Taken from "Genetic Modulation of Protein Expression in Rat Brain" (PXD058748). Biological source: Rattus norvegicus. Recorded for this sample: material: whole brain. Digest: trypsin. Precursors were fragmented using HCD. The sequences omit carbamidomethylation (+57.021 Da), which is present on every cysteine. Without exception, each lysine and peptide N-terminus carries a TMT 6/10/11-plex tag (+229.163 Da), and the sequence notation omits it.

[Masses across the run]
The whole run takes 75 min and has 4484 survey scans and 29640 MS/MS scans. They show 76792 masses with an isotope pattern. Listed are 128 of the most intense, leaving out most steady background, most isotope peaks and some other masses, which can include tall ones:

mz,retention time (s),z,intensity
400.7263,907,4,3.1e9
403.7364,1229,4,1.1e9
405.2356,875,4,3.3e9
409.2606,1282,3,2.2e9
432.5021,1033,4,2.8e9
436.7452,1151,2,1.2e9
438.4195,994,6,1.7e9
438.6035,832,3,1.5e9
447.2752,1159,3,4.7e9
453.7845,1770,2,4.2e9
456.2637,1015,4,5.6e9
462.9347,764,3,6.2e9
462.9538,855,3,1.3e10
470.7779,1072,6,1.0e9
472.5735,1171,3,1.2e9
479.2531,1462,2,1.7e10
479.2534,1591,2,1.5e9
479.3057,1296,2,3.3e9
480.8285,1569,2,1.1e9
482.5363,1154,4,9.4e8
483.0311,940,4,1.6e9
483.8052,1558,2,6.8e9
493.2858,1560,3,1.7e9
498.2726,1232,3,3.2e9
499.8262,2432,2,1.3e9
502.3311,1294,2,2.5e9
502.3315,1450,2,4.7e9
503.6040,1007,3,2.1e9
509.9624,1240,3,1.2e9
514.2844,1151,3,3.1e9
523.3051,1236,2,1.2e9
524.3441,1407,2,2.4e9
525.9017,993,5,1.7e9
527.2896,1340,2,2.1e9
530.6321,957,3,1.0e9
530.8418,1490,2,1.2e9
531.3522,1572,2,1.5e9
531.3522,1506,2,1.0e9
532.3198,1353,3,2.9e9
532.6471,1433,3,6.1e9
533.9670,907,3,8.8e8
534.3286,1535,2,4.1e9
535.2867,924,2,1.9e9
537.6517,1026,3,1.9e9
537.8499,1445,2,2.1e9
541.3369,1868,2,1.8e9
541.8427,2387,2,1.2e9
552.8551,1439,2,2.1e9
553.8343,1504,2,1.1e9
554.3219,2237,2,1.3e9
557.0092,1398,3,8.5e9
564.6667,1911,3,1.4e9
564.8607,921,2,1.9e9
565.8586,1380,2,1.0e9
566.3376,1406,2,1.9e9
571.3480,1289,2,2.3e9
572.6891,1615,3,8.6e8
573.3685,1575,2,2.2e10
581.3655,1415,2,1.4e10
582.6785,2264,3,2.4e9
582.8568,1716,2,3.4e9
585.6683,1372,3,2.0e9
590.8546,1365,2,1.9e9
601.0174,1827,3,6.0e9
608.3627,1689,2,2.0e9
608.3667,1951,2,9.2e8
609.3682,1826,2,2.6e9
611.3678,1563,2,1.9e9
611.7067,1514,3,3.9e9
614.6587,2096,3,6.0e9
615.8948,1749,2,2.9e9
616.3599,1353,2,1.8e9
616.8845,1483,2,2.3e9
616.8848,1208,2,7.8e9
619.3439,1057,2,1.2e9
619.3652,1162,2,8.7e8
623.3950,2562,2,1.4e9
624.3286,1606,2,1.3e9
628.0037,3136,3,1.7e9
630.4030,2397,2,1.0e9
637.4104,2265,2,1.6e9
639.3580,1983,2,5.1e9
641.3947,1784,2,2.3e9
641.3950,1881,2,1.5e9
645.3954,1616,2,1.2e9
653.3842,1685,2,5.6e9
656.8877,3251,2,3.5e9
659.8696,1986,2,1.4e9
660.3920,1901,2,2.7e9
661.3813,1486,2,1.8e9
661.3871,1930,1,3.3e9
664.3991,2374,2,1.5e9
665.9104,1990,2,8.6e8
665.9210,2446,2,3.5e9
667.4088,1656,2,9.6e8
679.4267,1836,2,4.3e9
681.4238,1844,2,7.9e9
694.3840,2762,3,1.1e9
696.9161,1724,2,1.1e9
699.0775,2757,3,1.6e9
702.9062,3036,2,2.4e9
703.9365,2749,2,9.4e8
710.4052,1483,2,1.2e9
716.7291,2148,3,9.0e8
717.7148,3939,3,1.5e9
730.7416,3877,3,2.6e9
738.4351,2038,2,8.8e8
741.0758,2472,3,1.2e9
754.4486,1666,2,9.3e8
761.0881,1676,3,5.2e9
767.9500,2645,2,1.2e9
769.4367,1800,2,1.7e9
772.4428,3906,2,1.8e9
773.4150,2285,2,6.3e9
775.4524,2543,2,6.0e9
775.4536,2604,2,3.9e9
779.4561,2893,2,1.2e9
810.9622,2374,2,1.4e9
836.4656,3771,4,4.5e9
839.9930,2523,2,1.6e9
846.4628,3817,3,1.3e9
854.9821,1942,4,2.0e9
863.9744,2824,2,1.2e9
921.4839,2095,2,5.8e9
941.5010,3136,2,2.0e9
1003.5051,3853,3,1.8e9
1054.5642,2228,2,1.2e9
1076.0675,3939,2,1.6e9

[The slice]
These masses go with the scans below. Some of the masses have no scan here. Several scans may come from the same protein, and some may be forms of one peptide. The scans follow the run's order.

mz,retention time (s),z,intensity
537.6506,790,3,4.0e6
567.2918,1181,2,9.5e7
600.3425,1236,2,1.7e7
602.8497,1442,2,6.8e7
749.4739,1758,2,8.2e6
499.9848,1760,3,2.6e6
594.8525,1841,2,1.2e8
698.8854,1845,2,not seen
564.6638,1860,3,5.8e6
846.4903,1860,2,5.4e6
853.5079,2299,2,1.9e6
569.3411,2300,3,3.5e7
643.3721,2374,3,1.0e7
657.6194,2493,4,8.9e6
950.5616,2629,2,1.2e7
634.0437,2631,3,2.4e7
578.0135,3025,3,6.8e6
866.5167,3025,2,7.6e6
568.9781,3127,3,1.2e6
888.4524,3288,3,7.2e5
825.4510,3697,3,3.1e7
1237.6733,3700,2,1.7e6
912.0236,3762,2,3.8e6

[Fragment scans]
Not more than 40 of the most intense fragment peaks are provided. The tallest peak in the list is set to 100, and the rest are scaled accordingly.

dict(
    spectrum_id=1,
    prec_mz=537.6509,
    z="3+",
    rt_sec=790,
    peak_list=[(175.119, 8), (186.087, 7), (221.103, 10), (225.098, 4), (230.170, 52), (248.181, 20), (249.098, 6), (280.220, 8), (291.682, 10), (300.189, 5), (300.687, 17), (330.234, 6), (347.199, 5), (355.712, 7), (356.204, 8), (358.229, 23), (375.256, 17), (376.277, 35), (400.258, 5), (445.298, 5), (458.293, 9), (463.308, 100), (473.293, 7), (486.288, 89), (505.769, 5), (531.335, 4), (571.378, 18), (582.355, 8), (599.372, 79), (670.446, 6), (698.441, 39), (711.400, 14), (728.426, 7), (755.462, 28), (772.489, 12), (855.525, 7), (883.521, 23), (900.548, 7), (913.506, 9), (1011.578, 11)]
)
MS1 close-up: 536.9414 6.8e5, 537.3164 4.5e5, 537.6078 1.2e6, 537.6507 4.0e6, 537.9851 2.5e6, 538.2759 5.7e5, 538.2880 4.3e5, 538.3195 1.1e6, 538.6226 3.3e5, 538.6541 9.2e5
Best candidate: QQLVGQQHSK, probability 0.99
Ions assigned: 186.09 -> int. GQ, 225.10 -> int. HS, 230.17 -> tag ion, 291.68 -> y3-H2O 2+, 300.69 -> y3 2+, 330.23 -> a1, 355.71 -> y4-H2O 2+, 356.20 -> y4-NH3 2+, 358.23 -> b1, 376.28 -> y1, 445.30 -> y2-H2O, 458.29 -> a2, 463.31 -> y2, 486.29 -> b2, 571.38 -> a3, 582.36 -> y3-H2O, 599.37 -> b3, 670.45 -> a4, 698.44 -> b4, 711.40 -> y4-NH3, 728.43 -> y4, 755.46 -> b5, 855.53 -> a6, 883.52 -> b6, 913.51 -> y6, 1011.58 -> b7

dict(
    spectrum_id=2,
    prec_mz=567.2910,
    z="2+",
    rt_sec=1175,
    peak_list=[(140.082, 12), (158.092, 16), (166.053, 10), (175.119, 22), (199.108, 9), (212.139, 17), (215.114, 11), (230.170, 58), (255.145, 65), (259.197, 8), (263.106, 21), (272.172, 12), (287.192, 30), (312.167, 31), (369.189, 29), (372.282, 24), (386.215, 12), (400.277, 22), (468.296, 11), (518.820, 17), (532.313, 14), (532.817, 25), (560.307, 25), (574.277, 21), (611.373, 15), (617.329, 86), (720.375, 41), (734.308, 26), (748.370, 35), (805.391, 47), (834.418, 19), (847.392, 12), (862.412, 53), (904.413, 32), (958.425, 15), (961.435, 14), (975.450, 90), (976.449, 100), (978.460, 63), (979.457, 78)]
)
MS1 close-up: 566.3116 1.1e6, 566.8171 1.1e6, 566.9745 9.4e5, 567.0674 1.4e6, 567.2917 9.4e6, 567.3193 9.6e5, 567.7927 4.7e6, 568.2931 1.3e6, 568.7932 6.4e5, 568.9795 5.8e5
Best candidate: GLCGMGGPR, probability 0.99
Ions assigned: 158.09 -> y1-NH3, 175.12 -> y1, 230.17 -> tag ion, 255.15 -> y2-NH3, 259.20 -> a1, 272.17 -> y2, 287.19 -> b1, 312.17 -> y3-NH3, 369.19 -> y4-NH3, 372.28 -> a2, 386.22 -> y4, 400.28 -> b2, 532.31 -> a3, 560.31 -> b3, 574.28 -> y6, 617.33 -> b4, 720.38 -> a5, 734.31 -> y7, 748.37 -> b5, 805.39 -> b6, 834.42 -> a7, 847.39 -> y8, 862.41 -> b7

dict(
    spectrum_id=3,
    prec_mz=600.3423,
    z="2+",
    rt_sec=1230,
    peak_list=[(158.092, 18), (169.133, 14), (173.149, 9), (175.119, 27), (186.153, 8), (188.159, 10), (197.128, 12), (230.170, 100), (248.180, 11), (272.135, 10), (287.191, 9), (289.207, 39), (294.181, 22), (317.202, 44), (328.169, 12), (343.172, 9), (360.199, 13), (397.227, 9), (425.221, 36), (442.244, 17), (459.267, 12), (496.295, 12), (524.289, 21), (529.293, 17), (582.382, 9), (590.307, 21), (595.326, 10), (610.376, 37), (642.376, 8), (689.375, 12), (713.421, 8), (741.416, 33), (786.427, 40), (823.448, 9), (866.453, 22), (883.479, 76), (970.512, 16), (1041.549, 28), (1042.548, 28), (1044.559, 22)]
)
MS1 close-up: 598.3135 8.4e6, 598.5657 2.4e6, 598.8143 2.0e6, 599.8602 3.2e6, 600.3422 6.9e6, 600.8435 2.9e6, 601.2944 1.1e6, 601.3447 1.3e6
Best candidate: SPPVMVAGGR, probability 0.99
Ions assigned: 158.09 -> y1-NH3, 169.13 -> int. PV-CO, 175.12 -> y1, 197.13 -> int. PV, 230.17 -> tag ion, 272.14 -> y3-NH3, 289.21 -> a1, 294.18 -> int. PPV, 317.20 -> b1, 328.17 -> int. PVM, 343.17 -> y4-NH3, 360.20 -> y4, 425.22 -> int. PPVM, 442.24 -> y9 2+, 459.27 -> y5, 524.29 -> int. PPVMV, 582.38 -> a4, 590.31 -> y6, 595.33 -> int. PPVMVA, 610.38 -> b4, 689.38 -> y7, 713.42 -> a5, 741.42 -> b5, 786.43 -> y8, 866.45 -> y9-NH3, 883.48 -> y9

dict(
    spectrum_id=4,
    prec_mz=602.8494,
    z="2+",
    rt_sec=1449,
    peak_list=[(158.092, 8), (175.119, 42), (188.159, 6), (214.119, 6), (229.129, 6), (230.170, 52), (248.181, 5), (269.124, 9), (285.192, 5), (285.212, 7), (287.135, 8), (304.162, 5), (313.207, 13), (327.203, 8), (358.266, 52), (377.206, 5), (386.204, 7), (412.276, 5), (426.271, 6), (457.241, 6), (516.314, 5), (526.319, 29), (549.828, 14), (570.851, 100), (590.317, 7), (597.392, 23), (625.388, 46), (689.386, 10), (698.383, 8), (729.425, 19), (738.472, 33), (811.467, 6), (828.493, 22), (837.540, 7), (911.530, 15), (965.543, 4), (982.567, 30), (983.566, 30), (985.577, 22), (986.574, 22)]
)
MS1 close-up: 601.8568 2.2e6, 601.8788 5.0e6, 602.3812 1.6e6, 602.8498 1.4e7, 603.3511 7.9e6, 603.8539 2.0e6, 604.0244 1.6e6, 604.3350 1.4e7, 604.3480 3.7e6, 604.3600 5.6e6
Best candidate: M(+15.99)VGGVLVER, probability 0.99
Ions assigned: 158.09 -> y1-NH3, 175.12 -> y1, 214.12 -> int. VGG, 230.17 -> tag ion, 287.14 -> y2-NH3, 304.16 -> y2, 327.20 -> int. GGVL, 377.21 -> b1, 386.20 -> y3-NH3, 412.28 -> b2-CH4SO, 516.31 -> y4, 526.32 -> b4-CH4SO, 570.85 -> prec-CH4SO 2+, 590.32 -> b4, 625.39 -> b5-CH4SO, 689.39 -> b5, 729.43 -> y7, 738.47 -> b6-CH4SO, 811.47 -> y8-NH3, 828.49 -> y8, 837.54 -> b7-CH4SO

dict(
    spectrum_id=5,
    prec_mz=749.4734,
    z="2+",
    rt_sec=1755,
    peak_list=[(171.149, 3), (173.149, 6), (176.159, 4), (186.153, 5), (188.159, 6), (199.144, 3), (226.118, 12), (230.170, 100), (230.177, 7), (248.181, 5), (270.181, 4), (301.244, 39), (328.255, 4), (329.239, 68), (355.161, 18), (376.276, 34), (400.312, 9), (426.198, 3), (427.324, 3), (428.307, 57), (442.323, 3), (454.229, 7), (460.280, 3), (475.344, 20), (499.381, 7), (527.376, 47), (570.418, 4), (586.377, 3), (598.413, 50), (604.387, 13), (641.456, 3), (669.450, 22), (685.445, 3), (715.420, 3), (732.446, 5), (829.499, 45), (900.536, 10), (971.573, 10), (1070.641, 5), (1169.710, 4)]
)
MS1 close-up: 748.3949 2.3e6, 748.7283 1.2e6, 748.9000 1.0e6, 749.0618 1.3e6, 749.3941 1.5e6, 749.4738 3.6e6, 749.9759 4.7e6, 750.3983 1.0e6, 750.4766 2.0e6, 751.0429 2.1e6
Best candidate: VVVAAPQEVK, probability 0.99
Ions assigned: 171.15 -> int. VV-CO, 199.14 -> int. VV, 226.12 -> int. PQ, 230.17 -> tag ion, 270.18 -> int. VVA, 301.24 -> a1, 329.24 -> b1, 355.16 -> int. PQE, 376.28 -> y1, 400.31 -> a2, 426.20 -> int. APQE, 428.31 -> b2, 454.23 -> int. PQEV, 475.34 -> y2, 499.38 -> a3, 527.38 -> b3, 570.42 -> a4, 586.38 -> y3-H2O, 598.41 -> b4, 604.39 -> y3, 641.46 -> a5, 669.45 -> b5, 715.42 -> y4-NH3, 732.45 -> y4, 829.50 -> y5, 900.54 -> y6, 971.57 -> y7, 1070.64 -> y8, 1169.71 -> y9

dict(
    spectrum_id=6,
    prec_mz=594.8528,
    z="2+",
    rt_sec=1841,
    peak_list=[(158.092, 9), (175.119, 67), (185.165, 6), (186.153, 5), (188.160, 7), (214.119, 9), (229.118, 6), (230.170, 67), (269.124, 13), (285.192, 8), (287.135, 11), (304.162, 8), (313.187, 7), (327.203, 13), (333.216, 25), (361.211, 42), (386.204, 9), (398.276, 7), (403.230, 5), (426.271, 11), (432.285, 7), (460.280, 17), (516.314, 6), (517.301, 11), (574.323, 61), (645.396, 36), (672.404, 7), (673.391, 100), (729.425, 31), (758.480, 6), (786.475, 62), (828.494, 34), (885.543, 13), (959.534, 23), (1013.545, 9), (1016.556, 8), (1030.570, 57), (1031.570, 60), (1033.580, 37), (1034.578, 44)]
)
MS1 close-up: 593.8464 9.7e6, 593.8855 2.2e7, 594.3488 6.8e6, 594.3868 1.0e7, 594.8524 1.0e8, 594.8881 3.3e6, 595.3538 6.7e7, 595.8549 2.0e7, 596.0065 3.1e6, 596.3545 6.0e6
Against scan 4, the neutral mass is about 15.99 Da lighter. Shared peaks include scan 4's y1, y2, y4, y7 and y8. Moved by the same mass: that scan's b1 to 361.21, b4 to 574.32, b5 to 673.39.
Best candidate: MVGGVLVER, probability 0.99
Ions assigned: 158.09 -> y1-NH3, 175.12 -> y1, 214.12 -> int. VGG, 229.12 -> int. VE, 230.17 -> tag ion, 287.14 -> y2-NH3, 304.16 -> y2, 313.19 -> int. VGGV, 327.20 -> int. GGVL, 333.22 -> a1, 361.21 -> b1, 386.20 -> y3-NH3, 403.23 -> y3, 432.29 -> a2, 460.28 -> b2, 516.31 -> y4, 517.30 -> b3, 574.32 -> b4, 645.40 -> a5, 672.40 -> y6, 673.39 -> b5, 729.43 -> y7, 758.48 -> a6, 786.48 -> b6, 828.49 -> y8, 885.54 -> b7

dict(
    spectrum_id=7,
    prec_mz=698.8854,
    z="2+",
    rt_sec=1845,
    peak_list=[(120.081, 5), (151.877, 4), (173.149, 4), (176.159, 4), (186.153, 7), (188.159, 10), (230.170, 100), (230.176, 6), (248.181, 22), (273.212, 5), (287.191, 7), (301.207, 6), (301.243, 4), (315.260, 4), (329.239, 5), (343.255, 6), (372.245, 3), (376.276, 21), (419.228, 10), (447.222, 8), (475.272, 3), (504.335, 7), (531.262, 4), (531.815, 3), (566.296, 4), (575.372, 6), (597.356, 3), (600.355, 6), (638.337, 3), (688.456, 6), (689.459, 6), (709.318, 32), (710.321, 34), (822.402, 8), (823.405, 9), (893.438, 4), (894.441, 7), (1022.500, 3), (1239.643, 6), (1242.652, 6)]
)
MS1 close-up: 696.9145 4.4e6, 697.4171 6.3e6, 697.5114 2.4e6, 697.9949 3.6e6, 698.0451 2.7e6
Best candidate: GCFDLAQK, probability 0.99
Ions assigned: 120.08 -> imm F, 230.17 -> tag ion, 287.19 -> b1, 376.28 -> y1, 419.23 -> a2, 447.22 -> b2, 504.34 -> y2, 566.30 -> a3, 575.37 -> y3, 688.46 -> y4, 709.32 -> b4, 822.40 -> b5, 893.44 -> b6

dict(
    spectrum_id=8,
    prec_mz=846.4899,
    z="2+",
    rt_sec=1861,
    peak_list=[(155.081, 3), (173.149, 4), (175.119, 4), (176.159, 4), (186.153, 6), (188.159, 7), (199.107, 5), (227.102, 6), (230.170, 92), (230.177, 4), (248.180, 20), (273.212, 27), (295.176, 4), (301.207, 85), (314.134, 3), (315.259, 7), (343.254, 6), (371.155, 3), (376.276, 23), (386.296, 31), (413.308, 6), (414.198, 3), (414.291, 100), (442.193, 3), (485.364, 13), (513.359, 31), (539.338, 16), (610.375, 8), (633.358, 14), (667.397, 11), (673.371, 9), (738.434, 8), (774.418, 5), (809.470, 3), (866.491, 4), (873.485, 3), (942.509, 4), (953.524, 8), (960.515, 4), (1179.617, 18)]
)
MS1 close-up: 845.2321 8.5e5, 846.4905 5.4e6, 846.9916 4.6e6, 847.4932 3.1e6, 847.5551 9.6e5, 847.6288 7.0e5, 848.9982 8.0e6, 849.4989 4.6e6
Best candidate: ALVPESGAAGAYK, probability 0.99
Ions assigned: 199.11 -> int. PE-CO, 227.10 -> int. PE, 230.17 -> tag ion, 273.21 -> a1, 301.21 -> b1, 314.13 -> int. PES, 371.16 -> int. PESG, 376.28 -> y1, 386.30 -> a2, 414.29 -> b2, 442.19 -> int. PESGA, 485.36 -> a3, 513.36 -> b3, 539.34 -> y2, 610.38 -> y3, 667.40 -> y4, 738.43 -> y5, 809.47 -> y6, 866.49 -> y7, 953.52 -> y8, 1179.62 -> y10

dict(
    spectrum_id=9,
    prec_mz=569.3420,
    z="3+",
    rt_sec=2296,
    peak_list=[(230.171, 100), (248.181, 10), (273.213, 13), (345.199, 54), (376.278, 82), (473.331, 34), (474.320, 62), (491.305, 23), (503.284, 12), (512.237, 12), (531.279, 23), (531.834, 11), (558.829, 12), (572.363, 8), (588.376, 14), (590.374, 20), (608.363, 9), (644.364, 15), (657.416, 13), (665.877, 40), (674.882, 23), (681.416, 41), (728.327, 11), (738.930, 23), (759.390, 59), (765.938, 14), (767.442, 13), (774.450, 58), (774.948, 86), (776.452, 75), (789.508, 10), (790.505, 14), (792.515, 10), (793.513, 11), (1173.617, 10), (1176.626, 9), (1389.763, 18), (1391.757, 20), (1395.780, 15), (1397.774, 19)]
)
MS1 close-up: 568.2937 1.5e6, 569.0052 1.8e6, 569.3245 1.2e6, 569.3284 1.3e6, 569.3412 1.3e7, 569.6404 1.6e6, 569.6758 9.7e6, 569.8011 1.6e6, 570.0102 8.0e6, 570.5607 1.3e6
Best candidate: DWLDKVDK, probability 0.99
Ions assigned: 230.17 -> tag ion, 345.20 -> b1, 376.28 -> y1, 474.32 -> y4 2+, 491.31 -> y2, 503.28 -> a2, 531.28 -> b2, 531.83 -> y5 2+, 558.83 -> b5 2+, 572.36 -> y3-H2O, 588.38 -> y6 2+, 590.37 -> y3, 608.36 -> b6 2+, 644.36 -> b3, 665.88 -> b7 2+, 681.42 -> y7 2+, 759.39 -> b4

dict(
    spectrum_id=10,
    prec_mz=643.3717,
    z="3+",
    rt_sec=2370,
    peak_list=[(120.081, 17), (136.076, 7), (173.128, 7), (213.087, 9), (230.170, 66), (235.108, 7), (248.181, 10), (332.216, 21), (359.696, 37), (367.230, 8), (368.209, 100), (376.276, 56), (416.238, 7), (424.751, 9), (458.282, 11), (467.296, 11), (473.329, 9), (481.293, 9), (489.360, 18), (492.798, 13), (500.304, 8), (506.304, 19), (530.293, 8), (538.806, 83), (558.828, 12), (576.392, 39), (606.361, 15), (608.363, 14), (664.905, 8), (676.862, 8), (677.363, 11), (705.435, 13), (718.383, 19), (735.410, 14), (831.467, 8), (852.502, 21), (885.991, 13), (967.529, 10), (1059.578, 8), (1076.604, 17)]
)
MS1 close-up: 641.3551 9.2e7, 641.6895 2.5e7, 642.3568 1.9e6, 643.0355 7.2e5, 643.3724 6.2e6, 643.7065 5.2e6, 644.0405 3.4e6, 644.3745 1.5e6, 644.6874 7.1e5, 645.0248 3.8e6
Best candidate: HRPDLLDFESLK, probability 0.99
Ions assigned: 120.08 -> imm F, 213.09 -> int. PD, 230.17 -> tag ion, 359.70 -> b4-NH3 2+, 367.23 -> b1, 368.21 -> b4 2+, 376.28 -> y1, 416.24 -> b5-NH3 2+, 424.75 -> b5 2+, 481.29 -> b6 2+, 489.36 -> y2, 506.30 -> b2-NH3, 530.29 -> b7-NH3 2+, 538.81 -> b7 2+, 576.39 -> y3, 676.86 -> b9 2+, 677.36 -> b9 2+ 13C, 705.44 -> y4, 718.38 -> b4-NH3, 735.41 -> b4, 831.47 -> b5-NH3, 852.50 -> y5, 967.53 -> y6, 1059.58 -> b7-NH3, 1076.60 -> b7

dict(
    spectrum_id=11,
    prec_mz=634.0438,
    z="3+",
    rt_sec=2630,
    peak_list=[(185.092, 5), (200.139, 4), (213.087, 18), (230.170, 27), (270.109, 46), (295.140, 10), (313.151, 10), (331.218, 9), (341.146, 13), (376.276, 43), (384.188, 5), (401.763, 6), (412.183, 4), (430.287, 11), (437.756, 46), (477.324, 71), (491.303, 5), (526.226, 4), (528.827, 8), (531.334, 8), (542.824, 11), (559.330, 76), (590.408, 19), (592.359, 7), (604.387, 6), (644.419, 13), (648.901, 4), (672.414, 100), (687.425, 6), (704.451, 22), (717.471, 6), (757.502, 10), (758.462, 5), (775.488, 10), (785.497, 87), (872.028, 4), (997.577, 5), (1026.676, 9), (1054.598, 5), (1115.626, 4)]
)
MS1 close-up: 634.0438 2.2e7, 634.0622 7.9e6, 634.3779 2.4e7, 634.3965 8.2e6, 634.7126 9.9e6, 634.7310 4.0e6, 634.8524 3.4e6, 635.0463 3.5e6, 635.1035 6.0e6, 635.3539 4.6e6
Best candidate: TVELLPDGAANLTK, probability 0.99
Ions assigned: 185.09 -> int. PD-CO, 213.09 -> int. PD, 230.17 -> tag ion, 270.11 -> int. PDG, 331.22 -> b1, 341.15 -> int. PDGA, 376.28 -> y1, 412.18 -> int. PDGAA, 430.29 -> b2, 477.32 -> y2, 526.23 -> int. PDGAAN, 531.33 -> a3, 559.33 -> b3, 590.41 -> y3, 644.42 -> a4, 672.41 -> b4, 687.43 -> y4-NH3, 704.45 -> y4, 757.50 -> a5, 758.46 -> y5-NH3, 775.49 -> y5, 785.50 -> b5, 997.58 -> b7, 1054.60 -> b8, 1115.63 -> y9

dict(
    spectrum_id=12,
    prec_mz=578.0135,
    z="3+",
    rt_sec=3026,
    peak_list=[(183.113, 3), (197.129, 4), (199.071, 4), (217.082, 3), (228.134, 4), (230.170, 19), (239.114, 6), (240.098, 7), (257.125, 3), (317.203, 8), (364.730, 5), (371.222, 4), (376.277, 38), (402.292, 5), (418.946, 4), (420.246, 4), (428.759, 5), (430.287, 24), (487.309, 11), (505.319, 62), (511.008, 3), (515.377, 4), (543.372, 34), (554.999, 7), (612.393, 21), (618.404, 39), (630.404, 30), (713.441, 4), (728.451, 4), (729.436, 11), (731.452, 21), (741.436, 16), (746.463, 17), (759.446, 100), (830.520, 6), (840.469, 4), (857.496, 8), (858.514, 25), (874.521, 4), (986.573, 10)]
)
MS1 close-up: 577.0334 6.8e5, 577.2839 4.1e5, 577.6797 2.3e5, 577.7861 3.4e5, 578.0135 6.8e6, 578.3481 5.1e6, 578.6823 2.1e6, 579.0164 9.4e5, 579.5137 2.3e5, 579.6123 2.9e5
Best candidate: SLLSEVQQLEK, probability 0.99
Ions assigned: 199.07 -> int. SE-H2O, 217.08 -> int. SE, 228.13 -> int. VQ, 230.17 -> tag ion, 257.13 -> int. QQ, 317.20 -> b1, 364.73 -> y4-H2O 2+, 376.28 -> y1, 402.29 -> a2, 428.76 -> y5-H2O 2+, 430.29 -> b2, 487.31 -> y2-H2O, 505.32 -> y2, 515.38 -> a3, 543.37 -> b3, 612.39 -> b4-H2O, 618.40 -> y3, 630.40 -> b4, 728.45 -> y4-H2O, 729.44 -> y4-NH3, 731.45 -> a5, 741.44 -> b5-H2O, 746.46 -> y4, 759.45 -> b5, 830.52 -> a6, 857.50 -> y5-NH3, 858.51 -> b6, 874.52 -> y5, 986.57 -> b7

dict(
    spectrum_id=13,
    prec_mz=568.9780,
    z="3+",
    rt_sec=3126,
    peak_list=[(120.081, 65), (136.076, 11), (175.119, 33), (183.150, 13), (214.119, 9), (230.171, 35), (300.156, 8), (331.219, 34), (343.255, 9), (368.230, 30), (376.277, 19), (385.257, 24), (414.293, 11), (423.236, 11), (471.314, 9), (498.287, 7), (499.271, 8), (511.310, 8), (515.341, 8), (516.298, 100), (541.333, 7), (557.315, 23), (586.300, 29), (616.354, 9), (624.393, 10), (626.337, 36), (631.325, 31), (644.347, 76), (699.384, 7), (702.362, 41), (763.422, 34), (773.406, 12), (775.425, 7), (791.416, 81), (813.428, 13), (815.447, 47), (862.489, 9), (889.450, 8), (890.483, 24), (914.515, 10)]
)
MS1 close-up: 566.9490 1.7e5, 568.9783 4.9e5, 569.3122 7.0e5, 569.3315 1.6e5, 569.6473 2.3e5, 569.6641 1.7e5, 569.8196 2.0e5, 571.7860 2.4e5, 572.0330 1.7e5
Best candidate: TPESFVLADMPIR, probability 0.99
Ions assigned: 120.08 -> imm F, 175.12 -> y1, 230.17 -> tag ion, 300.16 -> int. LAD, 331.22 -> b1, 368.23 -> y3-NH3, 385.26 -> y3, 498.29 -> y4-H2O, 499.27 -> y4-NH3, 516.30 -> y4, 557.32 -> b3, 616.35 -> a4, 626.34 -> b4-H2O, 631.33 -> y5, 644.35 -> b4, 702.36 -> y6, 763.42 -> a5, 773.41 -> b5-H2O, 791.42 -> b5, 815.45 -> y7, 862.49 -> a6, 890.48 -> b6, 914.52 -> y8

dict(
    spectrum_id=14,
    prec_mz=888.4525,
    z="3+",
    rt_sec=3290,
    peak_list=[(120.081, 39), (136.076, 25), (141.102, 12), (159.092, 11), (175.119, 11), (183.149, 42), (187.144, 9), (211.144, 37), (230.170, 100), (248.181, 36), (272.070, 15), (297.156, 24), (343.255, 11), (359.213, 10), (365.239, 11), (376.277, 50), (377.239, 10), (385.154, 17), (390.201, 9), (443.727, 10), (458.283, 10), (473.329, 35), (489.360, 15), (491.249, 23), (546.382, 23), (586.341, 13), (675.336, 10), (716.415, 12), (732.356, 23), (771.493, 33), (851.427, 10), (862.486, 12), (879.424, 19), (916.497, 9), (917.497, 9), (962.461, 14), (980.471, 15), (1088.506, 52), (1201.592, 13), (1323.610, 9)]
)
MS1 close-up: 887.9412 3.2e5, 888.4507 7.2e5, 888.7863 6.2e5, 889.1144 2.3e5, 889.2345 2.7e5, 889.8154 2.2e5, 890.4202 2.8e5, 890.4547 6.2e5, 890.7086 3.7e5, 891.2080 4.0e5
Best candidate: EVQGNESDLFM(+15.99)SYFPQGLK, probability 0.99
Ions assigned: 120.08 -> imm F, 136.08 -> imm Y, 230.17 -> tag ion, 359.21 -> b1, 376.28 -> y1, 458.28 -> b2, 489.36 -> y2, 546.38 -> y3, 586.34 -> b3, 771.49 -> y5, 1088.51 -> b8, 1201.59 -> b9

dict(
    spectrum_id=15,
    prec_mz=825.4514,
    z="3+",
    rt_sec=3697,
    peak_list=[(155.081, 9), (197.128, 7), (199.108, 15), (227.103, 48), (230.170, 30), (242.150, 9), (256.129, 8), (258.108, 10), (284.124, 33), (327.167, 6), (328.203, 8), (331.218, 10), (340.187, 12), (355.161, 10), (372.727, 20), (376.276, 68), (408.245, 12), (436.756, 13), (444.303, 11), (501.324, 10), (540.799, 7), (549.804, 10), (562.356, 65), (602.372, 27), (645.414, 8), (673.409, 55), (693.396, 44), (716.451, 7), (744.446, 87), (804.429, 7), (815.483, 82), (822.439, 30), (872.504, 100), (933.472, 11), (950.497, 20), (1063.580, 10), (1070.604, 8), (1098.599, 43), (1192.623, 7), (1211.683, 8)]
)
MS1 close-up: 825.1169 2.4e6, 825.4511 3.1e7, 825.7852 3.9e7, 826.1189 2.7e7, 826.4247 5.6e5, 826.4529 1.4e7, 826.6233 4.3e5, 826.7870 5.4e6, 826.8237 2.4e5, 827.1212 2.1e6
Best candidate: TLGTAAAGPELAELQEMWK, probability 0.99
Ions assigned: 155.08 -> int. GP, 199.11 -> int. PE-CO, 227.10 -> int. PE, 230.17 -> tag ion, 242.15 -> int. LQ, 258.11 -> int. QE, 284.12 -> int. GPE, 331.22 -> b1, 340.19 -> int. PEL, 355.16 -> int. AGPE, 376.28 -> y1, 444.30 -> b2, 501.32 -> b3, 562.36 -> y2, 602.37 -> b4, 645.41 -> a5, 673.41 -> b5, 693.40 -> y3, 716.45 -> a6, 744.45 -> b6, 804.43 -> y4-H2O, 815.48 -> b7, 822.44 -> y4, 872.50 -> b8, 933.47 -> y5-NH3, 950.50 -> y5, 1063.58 -> y6, 1070.60 -> a10, 1098.60 -> b10, 1192.62 -> y7, 1211.68 -> b11

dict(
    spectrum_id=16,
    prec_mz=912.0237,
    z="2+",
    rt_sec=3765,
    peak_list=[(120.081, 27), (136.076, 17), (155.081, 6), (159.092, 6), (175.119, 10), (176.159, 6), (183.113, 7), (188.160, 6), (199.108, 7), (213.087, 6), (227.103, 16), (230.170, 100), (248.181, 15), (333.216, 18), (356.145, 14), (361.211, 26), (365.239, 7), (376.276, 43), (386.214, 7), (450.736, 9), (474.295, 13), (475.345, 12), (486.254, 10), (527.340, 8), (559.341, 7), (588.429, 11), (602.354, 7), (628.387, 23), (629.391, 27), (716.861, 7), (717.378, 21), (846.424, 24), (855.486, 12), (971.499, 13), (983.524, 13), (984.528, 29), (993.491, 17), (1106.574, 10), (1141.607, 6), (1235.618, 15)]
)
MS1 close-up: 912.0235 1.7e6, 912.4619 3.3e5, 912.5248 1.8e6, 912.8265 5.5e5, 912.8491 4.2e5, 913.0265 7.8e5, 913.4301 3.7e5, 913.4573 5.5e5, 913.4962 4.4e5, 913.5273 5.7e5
Best candidate: MLQDEFLELVK, probability 0.99
Ions assigned: 120.08 -> imm F, 230.17 -> tag ion, 333.22 -> a1, 361.21 -> b1, 376.28 -> y1, 474.30 -> b2, 475.35 -> y2, 588.43 -> y3, 602.35 -> b3, 717.38 -> b4, 846.42 -> b5, 993.49 -> b6, 1106.57 -> b7, 1235.62 -> b8

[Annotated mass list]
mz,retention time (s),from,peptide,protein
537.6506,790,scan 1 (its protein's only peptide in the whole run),QQLVGQQHSK,Nop2 (rests on one peptide)
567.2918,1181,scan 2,GLCGMGGPR,Ddah2
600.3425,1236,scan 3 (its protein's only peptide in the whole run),SPPVMVAGGR,Flot1 (rests on one peptide)
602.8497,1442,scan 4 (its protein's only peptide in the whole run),M(+15.99)VGGVLVER,Pfdn2 (rests on one peptide)
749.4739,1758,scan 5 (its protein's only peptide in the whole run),VVVAAPQEVK,Itgam (rests on one peptide)
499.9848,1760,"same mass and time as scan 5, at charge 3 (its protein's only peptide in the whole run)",VVVAAPQEVK,Itgam (rests on one peptide)
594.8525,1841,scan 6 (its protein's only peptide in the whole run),MVGGVLVER,Pfdn2 (rests on one peptide)
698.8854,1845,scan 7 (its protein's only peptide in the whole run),GCFDLAQK,Rgs3 (rests on one peptide)
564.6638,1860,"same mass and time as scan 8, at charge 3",ALVPESGAAGAYK,Xrcc4
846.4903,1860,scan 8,ALVPESGAAGAYK,Xrcc4
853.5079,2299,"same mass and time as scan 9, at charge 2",DWLDKVDK,Sptbn2
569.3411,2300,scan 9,DWLDKVDK,Sptbn2
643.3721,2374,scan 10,HRPDLLDFESLK,Sptbn2
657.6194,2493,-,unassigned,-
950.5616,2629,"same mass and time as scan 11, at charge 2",TVELLPDGAANLTK,Ccdc22
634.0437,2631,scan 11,TVELLPDGAANLTK,Ccdc22
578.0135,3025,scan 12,SLLSEVQQLEK,Xrcc4
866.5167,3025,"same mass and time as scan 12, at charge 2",SLLSEVQQLEK,Xrcc4
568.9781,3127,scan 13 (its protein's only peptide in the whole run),TPESFVLADMPIR,Ptpn12 (rests on one peptide)
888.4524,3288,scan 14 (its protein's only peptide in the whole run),EVQGNESDLFM(+15.99)SYFPQGLK,Capg (rests on one peptide)
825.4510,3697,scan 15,TLGTAAAGPELAELQEMWK,Sptbn2
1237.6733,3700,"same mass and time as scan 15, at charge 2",TLGTAAAGPELAELQEMWK,Sptbn2
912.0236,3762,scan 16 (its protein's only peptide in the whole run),MLQDEFLELVK,Serac1 (rests on one peptide)

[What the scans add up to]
- Scans 8 and 12: 2 peptides of DNA repair protein XRCC4 (Xrcc4, A0A8I5Y5Z6). These scans cover residues 92-104 and 212-222 of its 342 residues.
- Scans 9, 10 and 15: 3 peptides of Spectrin beta chain, non-erythrocytic 2 (Sptbn2, Q9QWN8). These scans cover residues 218-229, 1331-1338 and 1553-1571 of its 2388 residues.